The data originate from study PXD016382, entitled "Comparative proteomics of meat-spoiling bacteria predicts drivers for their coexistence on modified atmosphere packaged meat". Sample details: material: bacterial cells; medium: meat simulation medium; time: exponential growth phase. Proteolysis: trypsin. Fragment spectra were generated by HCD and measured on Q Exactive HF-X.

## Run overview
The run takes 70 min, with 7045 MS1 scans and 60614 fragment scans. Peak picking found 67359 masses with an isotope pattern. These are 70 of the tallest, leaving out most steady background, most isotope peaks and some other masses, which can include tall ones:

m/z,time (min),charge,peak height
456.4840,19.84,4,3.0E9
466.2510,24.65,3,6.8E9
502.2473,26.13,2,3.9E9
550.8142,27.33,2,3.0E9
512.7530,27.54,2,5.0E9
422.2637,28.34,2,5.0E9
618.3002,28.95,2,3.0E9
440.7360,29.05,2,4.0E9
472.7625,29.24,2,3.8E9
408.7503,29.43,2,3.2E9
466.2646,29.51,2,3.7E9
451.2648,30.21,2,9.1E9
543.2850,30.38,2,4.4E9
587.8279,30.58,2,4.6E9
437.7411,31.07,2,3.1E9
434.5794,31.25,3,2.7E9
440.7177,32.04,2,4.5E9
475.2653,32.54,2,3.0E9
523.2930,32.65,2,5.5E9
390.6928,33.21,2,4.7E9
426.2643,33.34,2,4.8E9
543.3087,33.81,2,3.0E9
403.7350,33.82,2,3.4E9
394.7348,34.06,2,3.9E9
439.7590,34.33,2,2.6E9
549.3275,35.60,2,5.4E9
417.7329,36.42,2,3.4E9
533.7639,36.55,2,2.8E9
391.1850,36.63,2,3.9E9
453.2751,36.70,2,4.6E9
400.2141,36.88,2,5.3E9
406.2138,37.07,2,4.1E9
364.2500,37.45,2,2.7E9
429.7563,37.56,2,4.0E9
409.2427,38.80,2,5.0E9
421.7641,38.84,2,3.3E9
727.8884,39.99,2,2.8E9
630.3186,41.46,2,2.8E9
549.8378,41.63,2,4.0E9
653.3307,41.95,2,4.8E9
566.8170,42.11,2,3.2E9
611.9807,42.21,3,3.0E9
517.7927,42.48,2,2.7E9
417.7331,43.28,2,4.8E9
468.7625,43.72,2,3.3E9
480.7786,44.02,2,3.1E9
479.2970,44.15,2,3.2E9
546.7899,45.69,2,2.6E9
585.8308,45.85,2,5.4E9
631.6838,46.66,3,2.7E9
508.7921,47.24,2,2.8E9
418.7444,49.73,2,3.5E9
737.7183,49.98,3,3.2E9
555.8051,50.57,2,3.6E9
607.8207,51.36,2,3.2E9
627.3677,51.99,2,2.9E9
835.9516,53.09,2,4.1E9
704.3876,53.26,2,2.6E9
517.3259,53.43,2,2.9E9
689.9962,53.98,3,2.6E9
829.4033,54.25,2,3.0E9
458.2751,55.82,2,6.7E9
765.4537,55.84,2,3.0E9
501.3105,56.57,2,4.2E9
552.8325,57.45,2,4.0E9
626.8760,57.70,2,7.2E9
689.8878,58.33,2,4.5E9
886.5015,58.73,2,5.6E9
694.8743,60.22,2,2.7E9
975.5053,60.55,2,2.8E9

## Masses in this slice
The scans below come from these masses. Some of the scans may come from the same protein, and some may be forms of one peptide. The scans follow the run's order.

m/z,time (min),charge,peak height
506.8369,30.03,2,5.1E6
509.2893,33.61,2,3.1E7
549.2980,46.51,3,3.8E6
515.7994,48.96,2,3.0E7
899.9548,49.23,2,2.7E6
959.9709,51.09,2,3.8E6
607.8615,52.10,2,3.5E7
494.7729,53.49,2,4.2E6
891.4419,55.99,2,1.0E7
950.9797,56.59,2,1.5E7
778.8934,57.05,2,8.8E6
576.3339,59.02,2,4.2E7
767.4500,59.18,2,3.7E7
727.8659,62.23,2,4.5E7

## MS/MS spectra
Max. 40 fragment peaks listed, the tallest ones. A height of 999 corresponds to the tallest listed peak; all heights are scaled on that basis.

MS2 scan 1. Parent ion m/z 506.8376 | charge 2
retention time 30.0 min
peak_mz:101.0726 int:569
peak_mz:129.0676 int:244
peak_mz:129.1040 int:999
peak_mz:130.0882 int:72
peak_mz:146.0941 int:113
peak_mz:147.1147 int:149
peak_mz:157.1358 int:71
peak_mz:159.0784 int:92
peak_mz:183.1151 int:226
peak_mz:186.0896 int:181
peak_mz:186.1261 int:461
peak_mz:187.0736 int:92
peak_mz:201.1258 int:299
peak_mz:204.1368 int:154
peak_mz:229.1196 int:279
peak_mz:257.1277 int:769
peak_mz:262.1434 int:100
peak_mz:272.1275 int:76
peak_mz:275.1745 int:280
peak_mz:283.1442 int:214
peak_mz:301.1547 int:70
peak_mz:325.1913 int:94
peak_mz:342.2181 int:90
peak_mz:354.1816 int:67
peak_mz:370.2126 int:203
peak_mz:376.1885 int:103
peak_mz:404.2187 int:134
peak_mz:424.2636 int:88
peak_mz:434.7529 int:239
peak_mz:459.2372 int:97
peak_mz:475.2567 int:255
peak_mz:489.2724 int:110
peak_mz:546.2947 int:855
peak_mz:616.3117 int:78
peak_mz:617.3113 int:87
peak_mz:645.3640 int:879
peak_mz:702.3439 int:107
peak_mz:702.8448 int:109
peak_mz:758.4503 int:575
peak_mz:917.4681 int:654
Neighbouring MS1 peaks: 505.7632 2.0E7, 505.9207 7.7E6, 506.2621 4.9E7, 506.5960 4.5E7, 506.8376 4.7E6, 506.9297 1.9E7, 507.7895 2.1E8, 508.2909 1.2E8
Best candidate: KAIIIAGAQK 0.60 / something unlisted 0.40
Assigned peaks: 129.10 y1-H2O | 275.17 y2 | 229.12 y5-NH3^2+ | 183.12 b2-NH3 | 147.11 y1 | 130.09 y1-NH3

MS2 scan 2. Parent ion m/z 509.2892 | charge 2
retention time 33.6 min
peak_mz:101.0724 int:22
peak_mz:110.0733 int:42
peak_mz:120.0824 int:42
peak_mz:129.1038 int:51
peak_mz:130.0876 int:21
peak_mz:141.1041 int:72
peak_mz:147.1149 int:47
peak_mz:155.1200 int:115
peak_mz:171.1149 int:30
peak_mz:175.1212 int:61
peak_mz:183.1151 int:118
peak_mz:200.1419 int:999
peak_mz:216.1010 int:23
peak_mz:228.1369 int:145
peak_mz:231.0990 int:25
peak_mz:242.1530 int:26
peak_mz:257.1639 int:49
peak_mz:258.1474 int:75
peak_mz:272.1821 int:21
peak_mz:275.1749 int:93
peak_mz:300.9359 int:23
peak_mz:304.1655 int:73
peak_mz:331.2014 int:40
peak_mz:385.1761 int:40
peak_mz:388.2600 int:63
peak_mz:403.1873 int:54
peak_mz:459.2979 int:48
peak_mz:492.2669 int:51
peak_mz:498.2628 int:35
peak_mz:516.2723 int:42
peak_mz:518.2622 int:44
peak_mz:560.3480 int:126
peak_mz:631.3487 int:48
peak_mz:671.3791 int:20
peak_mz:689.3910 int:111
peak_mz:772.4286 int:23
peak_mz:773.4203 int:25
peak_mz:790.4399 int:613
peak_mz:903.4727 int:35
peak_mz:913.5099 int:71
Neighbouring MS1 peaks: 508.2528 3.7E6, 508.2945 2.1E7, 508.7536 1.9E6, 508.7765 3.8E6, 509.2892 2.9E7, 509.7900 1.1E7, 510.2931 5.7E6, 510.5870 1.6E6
Best candidate: NITETALQK 0.99
Assigned peaks: 200.14 a2 | 790.44 y7 | 228.14 b2 | 560.35 y5 | 689.39 y6 | 275.17 y2 | 258.15 y2-NH3 | 388.26 y3 | 403.19 internal TETA | 129.10 y1-H2O | 257.16 y2-H2O | 459.30 y4 | 147.11 y1 | 242.15 internal LQ | 231.10 internal TE | 773.42 y7-NH3 | 772.43 y7-H2O | 101.07 imm Q | 130.09 y1-NH3 | 671.38 y6-H2O

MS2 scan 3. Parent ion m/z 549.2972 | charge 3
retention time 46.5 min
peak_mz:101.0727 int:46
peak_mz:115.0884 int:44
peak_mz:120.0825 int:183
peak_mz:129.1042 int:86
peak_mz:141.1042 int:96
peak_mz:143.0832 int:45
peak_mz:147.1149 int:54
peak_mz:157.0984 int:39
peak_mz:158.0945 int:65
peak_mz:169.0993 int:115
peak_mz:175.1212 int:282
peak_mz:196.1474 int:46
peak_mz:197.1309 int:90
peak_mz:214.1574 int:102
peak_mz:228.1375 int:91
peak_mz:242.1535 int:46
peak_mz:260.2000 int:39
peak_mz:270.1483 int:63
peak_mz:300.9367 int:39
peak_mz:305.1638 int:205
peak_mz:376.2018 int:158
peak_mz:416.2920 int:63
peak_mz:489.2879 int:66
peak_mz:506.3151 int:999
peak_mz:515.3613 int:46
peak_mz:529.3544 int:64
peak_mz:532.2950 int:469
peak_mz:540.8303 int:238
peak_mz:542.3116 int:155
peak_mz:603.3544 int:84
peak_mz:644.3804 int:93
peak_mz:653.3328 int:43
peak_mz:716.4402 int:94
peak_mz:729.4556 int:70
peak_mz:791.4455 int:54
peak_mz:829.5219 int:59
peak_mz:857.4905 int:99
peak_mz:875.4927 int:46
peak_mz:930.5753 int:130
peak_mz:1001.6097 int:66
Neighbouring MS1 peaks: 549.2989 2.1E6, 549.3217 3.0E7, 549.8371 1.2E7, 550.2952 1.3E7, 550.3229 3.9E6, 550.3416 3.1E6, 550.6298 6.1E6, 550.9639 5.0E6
Best candidate: EAVKNEPSFDQLIR 0.90
Assigned peaks: 175.12 y1 | 120.08 imm F | 644.38 y5 | 158.09 y1-NH3 | 529.35 y4 | 791.45 y6 | 653.33 b6-H2O

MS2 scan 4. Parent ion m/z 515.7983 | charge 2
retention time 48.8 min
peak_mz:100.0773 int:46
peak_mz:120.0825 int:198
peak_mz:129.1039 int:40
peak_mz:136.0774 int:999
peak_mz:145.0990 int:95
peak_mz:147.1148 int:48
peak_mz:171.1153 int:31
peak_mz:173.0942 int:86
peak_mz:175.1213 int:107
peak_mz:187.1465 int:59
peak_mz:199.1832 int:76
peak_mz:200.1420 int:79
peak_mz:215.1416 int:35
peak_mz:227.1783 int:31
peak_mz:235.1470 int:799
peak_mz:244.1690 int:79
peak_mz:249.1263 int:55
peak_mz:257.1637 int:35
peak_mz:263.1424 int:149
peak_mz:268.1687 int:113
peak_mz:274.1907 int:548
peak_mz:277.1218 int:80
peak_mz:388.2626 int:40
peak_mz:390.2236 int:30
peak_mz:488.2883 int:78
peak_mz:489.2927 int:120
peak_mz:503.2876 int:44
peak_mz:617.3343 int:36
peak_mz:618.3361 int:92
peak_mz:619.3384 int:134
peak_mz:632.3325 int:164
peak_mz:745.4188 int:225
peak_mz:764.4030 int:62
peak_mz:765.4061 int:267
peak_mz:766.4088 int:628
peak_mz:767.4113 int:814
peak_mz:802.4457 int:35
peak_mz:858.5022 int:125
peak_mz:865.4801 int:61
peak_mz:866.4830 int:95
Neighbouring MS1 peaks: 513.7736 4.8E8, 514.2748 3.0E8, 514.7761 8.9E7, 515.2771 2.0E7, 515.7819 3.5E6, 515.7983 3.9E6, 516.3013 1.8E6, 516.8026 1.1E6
Best candidate: ATLLEDLQK 0.90
Assigned peaks: 745.42 y6 | 632.33 y5 | 858.50 y7 | 268.17 b3-H2O | 145.10 a2 | 173.09 b2 | 147.11 y1 | 503.29 y4 | 129.10 y1-H2O | 388.26 y3 | 257.16 y2-H2O

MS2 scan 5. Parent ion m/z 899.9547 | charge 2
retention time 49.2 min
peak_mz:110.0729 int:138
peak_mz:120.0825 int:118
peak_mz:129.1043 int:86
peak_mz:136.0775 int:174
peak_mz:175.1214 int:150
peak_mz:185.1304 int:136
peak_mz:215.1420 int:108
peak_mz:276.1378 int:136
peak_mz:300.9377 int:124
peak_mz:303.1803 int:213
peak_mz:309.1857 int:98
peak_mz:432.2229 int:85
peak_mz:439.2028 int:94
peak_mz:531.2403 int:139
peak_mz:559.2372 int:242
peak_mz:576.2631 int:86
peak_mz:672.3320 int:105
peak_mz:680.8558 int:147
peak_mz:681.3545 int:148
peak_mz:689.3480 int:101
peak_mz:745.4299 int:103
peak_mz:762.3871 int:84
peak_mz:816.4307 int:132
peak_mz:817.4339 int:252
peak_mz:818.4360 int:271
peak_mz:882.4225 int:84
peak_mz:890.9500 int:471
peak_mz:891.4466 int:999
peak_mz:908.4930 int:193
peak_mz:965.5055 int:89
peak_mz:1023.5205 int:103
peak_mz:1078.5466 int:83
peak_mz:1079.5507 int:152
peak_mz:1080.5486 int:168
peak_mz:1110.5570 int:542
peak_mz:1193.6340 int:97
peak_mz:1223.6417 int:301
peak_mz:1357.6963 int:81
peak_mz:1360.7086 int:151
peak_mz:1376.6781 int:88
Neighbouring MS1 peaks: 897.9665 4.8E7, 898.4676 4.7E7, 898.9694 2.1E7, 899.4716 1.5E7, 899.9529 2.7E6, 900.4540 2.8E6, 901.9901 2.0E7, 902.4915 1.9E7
Best candidate: QFYHLSDYSIIEQR 0.99
Assigned peaks: 891.45 p-NH3^2+ | 1110.56 y9 | 890.95 p-H2O^2+ | 1223.64 y10 | 559.24 b4-NH3 | 303.18 y2 | 908.49 y7 | 136.08 imm Y | 1360.71 y11 | 175.12 y1 | 681.35 y11^2+ isotope | 680.86 y11^2+ | 110.07 imm H | 276.14 b2 | 120.08 imm F | 1023.52 y8 | 745.43 y6 | 689.35 b5 | 439.20 b3 | 576.26 b4 | 432.22 y3 | 762.39 y12^2+

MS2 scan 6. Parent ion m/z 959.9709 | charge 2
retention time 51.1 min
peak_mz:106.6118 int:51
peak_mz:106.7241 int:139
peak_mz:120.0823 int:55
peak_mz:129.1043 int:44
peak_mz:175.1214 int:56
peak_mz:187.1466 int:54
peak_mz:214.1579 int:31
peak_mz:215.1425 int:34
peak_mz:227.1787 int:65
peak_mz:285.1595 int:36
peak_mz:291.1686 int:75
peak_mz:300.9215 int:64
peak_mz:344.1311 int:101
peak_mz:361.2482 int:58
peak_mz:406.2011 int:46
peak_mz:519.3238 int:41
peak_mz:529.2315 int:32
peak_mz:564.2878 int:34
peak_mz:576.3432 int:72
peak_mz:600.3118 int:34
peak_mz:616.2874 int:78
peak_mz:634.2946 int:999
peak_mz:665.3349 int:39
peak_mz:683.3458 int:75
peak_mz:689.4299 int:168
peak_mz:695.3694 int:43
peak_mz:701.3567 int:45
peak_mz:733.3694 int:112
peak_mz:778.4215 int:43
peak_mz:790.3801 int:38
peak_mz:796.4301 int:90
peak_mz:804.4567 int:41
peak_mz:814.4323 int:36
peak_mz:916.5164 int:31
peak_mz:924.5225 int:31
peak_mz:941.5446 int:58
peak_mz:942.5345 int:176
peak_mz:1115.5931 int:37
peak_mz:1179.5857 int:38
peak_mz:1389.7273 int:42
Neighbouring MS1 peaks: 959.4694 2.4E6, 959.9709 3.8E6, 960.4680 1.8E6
Best candidate: none found

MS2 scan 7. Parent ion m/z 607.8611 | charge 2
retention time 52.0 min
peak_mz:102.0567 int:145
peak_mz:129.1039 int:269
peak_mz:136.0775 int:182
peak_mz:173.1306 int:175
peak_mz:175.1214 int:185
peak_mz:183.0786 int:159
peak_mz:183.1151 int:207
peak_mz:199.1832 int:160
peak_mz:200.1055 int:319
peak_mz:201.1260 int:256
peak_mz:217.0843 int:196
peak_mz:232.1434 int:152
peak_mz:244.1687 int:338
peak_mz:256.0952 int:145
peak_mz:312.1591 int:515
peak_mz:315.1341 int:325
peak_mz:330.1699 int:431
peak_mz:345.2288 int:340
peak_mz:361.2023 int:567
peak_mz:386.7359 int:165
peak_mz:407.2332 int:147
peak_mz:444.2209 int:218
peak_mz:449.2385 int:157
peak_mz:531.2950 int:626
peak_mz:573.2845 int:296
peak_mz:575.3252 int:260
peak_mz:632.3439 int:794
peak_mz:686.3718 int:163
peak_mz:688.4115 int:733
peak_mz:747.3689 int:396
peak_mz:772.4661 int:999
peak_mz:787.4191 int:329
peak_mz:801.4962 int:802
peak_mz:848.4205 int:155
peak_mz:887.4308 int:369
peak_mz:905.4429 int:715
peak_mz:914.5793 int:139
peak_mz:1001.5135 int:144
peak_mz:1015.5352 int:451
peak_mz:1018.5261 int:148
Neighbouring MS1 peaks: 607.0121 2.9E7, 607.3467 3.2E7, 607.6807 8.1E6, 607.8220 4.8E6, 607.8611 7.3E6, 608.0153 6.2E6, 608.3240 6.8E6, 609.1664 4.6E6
Best candidate: LSELPLLTNSK 0.90
Assigned peaks: 772.47 y7 | 312.16 b3-H2O | 330.17 b3 | 129.10 y1-H2O | 201.13 b2 | 183.12 b2-H2O | 173.13 a2 | 386.74 y7^2+ | 449.24 y4 | 102.06 imm E
Probable co-eluting peptide: KPVSYLLLGTDTGELGR [z=3] - 175.12 y1 | 232.14 y2 | 345.23 y3 | 531.30 y5 | 575.33 b5 | 632.34 y6 | 688.41 b6 | 747.37 y7 | 801.50 b7 | 848.42 y8 | 905.44 y9 | 914.58 b8 | 1018.53 y10

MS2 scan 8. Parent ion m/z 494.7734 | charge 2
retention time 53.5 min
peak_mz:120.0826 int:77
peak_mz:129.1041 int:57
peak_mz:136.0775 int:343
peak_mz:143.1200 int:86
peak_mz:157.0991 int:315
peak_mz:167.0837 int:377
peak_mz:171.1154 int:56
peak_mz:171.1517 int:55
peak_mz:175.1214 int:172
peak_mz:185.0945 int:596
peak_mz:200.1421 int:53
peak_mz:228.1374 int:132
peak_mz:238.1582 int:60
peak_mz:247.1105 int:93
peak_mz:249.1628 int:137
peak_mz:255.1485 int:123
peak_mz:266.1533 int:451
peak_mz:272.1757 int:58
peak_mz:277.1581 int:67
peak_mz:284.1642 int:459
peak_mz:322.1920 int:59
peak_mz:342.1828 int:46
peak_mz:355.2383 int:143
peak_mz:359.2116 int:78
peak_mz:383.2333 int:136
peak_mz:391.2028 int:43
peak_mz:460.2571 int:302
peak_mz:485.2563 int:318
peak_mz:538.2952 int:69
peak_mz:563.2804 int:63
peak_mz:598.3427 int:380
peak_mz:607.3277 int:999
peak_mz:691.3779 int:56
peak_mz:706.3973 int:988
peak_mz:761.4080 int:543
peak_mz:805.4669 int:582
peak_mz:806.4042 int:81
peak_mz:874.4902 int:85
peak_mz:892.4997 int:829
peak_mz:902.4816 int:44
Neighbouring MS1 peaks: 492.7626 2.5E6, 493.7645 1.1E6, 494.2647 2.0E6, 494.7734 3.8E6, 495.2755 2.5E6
Best candidate: GGIYLYFR 0.99
Assigned peaks: 761.41 y5 | 598.34 y4 | 136.08 imm Y | 485.26 y3 | 175.12 y1 | 228.14 b3 | 874.49 y6 | 120.08 imm F | 322.19 y2 | 200.14 a3 | 391.20 b4

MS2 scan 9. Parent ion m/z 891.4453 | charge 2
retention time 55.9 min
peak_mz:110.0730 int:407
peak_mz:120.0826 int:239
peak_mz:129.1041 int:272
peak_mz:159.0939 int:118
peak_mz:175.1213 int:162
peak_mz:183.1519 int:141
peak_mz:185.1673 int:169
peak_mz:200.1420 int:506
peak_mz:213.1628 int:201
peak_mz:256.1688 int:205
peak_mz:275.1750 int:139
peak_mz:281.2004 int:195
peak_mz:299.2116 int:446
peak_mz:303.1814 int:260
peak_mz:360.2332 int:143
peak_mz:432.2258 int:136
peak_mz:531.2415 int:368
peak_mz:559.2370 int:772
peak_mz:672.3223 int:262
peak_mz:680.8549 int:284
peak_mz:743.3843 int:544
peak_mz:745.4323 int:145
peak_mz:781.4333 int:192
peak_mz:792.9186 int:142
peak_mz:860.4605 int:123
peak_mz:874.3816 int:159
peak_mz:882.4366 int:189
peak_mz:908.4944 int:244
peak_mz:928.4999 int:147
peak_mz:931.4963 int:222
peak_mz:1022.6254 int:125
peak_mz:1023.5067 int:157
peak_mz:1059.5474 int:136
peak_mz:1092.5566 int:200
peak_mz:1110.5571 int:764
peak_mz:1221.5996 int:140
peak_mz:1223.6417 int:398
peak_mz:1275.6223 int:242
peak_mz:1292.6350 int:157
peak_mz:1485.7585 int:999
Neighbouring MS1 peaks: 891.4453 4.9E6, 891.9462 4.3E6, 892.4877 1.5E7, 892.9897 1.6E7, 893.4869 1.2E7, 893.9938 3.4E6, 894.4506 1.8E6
Against scan 5, this peptide measures about 17.02 Da lighter. Recurring here: that scan's y1, y2, y3, y6, y7, y9, y10 and y11^2+. Moved by the same mass: scan 5's b4 to 559.24, b5 to 672.32.
Best candidate: [-17.0265]-QFYHLSDYSIIEQR 0.90
Assigned peaks: 559.24 b4 | 1110.56 y9 | 110.07 imm H | 1223.64 y10 | 531.24 a4 | 680.85 y11^2+ | 672.32 b5 | 303.18 y2 | 908.49 y7 | 120.08 imm F | 882.44 p-H2O^2+ | 175.12 y1 | 874.38 b7 | 745.43 y6 | 432.23 y3
Probable co-eluting peptide: VIFMAEGEILEDSTTK [z=2] - 213.16 b2 | 360.23 b3 | 1092.56 y10 | 1221.60 y11 | 1292.64 y12

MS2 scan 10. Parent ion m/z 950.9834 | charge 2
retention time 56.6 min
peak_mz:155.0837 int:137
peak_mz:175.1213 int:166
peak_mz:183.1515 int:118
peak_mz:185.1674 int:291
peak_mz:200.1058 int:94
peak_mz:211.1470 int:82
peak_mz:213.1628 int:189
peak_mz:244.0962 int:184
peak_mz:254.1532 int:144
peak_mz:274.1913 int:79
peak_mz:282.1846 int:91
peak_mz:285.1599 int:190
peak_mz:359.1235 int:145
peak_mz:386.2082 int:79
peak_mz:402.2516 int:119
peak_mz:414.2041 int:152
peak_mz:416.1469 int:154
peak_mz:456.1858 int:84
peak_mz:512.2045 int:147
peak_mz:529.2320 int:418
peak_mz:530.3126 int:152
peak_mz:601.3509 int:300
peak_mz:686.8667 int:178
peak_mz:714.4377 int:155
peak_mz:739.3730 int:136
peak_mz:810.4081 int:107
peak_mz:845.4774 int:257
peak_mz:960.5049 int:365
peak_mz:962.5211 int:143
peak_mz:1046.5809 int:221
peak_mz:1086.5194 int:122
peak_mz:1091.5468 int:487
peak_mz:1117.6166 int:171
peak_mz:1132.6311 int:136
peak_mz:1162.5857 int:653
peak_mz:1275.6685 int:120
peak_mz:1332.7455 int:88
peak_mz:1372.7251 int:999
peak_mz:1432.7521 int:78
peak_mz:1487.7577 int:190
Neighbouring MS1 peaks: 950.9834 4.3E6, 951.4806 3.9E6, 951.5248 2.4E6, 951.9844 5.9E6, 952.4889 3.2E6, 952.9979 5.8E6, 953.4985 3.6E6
Best candidate: LGNEDPIAMDMLAQQVR 0.99
Assigned peaks: 1372.73 y12 | 1162.59 y10 | 1091.55 y9 | 529.23 b5 | 960.50 y8 | 601.35 y5 | 845.48 y7 | 1487.76 y13 | 285.16 b3 | 244.10 internal NE | 686.87 y12^2+ | 175.12 y1 | 714.44 y6 | 416.15 internal GNED | 530.31 y4 | 414.20 b4 | 512.20 b5-NH3 | 359.12 internal NED | 739.37 b7 | 1275.67 y11 | 402.25 y3 | 183.15 internal PI-CO | 810.41 b8 | 200.11 internal AQ | 282.18 internal PIA | 211.15 internal PI | 274.19 y2 | 386.21 a4

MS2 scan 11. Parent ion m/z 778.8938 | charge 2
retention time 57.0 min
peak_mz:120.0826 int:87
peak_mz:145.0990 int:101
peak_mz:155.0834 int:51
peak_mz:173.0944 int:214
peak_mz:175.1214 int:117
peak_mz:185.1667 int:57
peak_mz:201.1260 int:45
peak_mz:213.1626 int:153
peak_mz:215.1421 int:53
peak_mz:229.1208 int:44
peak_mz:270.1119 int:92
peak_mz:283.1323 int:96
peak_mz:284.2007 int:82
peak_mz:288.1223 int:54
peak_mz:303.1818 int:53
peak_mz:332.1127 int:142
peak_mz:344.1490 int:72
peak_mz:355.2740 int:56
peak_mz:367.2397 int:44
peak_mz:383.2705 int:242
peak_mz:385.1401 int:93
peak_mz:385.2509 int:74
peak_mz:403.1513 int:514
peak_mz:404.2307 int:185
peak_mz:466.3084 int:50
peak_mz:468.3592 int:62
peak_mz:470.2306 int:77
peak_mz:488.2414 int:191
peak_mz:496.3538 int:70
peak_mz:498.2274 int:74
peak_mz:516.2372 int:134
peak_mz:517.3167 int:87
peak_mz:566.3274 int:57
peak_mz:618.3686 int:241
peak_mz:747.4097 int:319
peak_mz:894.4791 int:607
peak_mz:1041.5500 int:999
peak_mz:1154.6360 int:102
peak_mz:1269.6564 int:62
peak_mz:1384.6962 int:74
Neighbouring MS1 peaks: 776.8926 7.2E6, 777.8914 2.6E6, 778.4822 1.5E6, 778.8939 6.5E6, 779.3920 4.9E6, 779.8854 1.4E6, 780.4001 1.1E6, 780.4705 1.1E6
Best candidate: ATDDIFFETITQR 0.99
Assigned peaks: 1041.55 y8 | 894.48 y7 | 403.15 b4 | 747.41 y6 | 618.37 y5 | 173.09 b2 | 488.24 a5 | 404.23 y3 | 332.11 internal TDD | 516.24 b5 | 175.12 y1 | 1154.64 y9 | 145.10 a2 | 385.14 b4-H2O | 270.11 b3-H2O | 120.08 imm F | 517.32 y4 | 498.23 b5-H2O | 1384.70 y11 | 344.15 internal DDI | 1269.66 y10 | 288.12 b3 | 215.14 internal TI | 303.18 y2 | 155.08 b2-H2O | 201.13 internal DI-CO | 229.12 internal DI

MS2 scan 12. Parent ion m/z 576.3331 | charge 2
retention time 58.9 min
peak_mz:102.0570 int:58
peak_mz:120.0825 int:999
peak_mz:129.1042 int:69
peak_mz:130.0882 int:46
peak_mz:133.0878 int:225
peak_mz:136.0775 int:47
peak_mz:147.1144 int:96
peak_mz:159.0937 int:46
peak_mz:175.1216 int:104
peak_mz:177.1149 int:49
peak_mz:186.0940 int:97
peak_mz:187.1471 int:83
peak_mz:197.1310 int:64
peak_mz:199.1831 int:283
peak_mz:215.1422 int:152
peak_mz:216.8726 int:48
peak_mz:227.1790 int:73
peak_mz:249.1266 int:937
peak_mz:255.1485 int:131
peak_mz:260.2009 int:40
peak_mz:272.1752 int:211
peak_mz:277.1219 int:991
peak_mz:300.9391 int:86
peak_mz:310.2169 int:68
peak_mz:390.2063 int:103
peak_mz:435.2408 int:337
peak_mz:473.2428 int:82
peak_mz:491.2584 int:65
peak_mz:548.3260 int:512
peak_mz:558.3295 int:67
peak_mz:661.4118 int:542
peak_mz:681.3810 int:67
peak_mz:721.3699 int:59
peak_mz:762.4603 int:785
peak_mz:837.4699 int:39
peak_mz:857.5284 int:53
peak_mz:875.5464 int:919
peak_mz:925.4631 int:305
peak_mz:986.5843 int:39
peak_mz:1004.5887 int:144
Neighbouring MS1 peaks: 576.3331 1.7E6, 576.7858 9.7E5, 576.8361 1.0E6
Best candidate: FELTLLYPR 0.99
Assigned peaks: 120.08 imm F | 277.12 b2 | 249.13 a2 | 875.55 y7 | 762.46 y6 | 661.41 y5 | 548.33 y4 | 435.24 y3 | 199.18 internal LL-CO | 272.18 y2 | 215.14 internal LT | 1004.59 y8 | 255.15 y2-NH3 | 175.12 y1 | 390.21 b3 | 187.15 internal LT-CO | 473.24 b4-H2O | 227.18 internal LL | 491.26 b4 | 197.13 internal LT-H2O | 102.06 imm E | 857.53 y7-H2O | 136.08 imm Y | 986.58 y8-H2O

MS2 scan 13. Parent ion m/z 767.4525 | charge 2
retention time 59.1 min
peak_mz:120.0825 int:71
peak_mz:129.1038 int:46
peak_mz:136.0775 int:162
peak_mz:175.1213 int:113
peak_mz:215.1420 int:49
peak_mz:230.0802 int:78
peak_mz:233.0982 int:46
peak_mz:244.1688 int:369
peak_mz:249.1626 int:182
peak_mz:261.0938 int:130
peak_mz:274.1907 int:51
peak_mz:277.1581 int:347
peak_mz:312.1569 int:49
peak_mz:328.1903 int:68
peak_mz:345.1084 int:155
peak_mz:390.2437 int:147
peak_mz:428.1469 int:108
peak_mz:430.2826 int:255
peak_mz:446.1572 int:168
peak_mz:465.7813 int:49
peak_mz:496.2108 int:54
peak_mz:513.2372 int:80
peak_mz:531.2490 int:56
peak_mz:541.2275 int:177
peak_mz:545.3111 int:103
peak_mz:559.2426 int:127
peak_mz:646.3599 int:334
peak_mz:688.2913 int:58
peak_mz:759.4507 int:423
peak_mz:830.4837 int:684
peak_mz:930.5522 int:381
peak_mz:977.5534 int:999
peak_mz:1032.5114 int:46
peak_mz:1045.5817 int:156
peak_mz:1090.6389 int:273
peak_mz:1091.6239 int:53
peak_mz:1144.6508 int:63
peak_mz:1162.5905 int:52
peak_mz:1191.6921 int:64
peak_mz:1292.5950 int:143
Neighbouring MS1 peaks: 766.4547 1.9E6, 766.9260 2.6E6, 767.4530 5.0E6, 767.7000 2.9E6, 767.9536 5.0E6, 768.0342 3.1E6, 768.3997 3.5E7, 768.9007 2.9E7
Best candidate: YLLVDPYATPIIR 0.90
Assigned peaks: 930.55 y8 | 277.16 b2 | 249.16 a2 | 136.08 imm Y | 1045.58 y9 | 390.24 b3 | 175.12 y1 | 328.19 internal LVD | 1144.65 y10 | 312.16 internal VDP | 465.78 y8^2+

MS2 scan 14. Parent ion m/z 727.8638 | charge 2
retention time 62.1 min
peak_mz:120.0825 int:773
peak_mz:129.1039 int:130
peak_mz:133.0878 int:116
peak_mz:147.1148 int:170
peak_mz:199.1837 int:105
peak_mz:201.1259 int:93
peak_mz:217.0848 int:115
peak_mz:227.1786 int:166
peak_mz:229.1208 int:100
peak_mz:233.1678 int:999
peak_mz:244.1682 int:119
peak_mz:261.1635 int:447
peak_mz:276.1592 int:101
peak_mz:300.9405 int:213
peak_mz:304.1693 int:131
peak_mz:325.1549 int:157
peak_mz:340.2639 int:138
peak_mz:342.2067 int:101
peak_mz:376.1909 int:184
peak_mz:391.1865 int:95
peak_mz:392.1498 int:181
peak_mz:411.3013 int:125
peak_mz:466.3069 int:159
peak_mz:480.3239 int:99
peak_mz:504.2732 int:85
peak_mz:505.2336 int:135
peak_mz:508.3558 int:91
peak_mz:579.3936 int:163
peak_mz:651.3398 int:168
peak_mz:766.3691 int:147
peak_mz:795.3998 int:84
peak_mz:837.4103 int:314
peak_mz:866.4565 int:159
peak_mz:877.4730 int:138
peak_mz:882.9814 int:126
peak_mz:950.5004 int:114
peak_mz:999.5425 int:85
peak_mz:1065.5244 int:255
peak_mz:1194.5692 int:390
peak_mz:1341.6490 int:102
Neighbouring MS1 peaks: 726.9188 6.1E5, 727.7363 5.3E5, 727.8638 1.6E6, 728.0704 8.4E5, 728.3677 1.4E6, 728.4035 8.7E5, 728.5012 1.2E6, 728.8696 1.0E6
Best candidate: IFEDIADFLDEK 0.99
Assigned peaks: 233.17 a2 | 120.08 imm F | 261.16 b2 | 1194.57 y10 | 837.41 y7 | 1065.52 y9 | 376.19 internal DFL | 392.15 internal FED | 147.11 y1 | 651.34 y5 | 766.37 y6 | 505.23 b4 | 129.10 y1-H2O | 950.50 y8 | 1341.65 y11 | 276.16 y2 | 229.12 internal DI | 391.19 y3 | 201.13 internal DI-CO | 504.27 y4

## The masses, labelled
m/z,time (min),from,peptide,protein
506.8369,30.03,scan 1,KAIIIAGAQK (uncertain),"TetR/AcrR family transcriptional regulator (A0A9Q3XT91), if the peptide is right"
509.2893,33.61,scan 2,NITETALQK,Type I restriction endonuclease subunit R (A0A9Q3XUS9)
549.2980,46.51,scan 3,EAVKNEPSFDQLIR,TetR/AcrR family transcriptional regulator (A0A9Q3XT91)
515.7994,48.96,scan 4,ATLLEDLQK,Type I restriction endonuclease subunit R (A0A9Q3XUS9)
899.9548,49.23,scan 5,QFYHLSDYSIIEQR,Type I restriction endonuclease subunit R (A0A9Q3XUS9)
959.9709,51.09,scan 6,unlabelled,-
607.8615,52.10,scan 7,LSELPLLTNSK,Type I restriction endonuclease subunit R (A0A9Q3XUS9)
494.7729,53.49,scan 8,GGIYLYFR,TetR/AcrR family transcriptional regulator (A0A9Q3XT91)
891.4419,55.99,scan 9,[-17.0265]-QFYHLSDYSIIEQR,Type I restriction endonuclease subunit R (A0A9Q3XUS9)
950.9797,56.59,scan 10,LGNEDPIAMDMLAQQVR,Type I restriction endonuclease subunit R (A0A9Q3XUS9)
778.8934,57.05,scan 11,ATDDIFFETITQR,TetR/AcrR family transcriptional regulator (A0A9Q3XT91)
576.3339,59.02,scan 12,FELTLLYPR,Type I restriction endonuclease subunit R (A0A9Q3XUS9)
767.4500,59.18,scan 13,YLLVDPYATPIIR,Type I restriction endonuclease subunit R (A0A9Q3XUS9)
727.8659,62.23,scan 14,IFEDIADFLDEK,Type I restriction endonuclease subunit R (A0A9Q3XUS9)

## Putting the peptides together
- Scans 2, 4, 5, 7, 9, 10, 12, 13 and 14: 8 peptides of Type I restriction endonuclease subunit R (C122C_1857, A0A9Q3XUS9). These scans cover residues 138-151, 171-192, 213-261 and 285-293 of its 309 residues.
- Scans 3, 8 and 11: 3 peptides of TetR/AcrR family transcriptional regulator (KIJ12_04560, A0A9Q3XT91). These scans cover residues 47-67 and 77-90 of its 199 residues. Scan 1 may belong here too.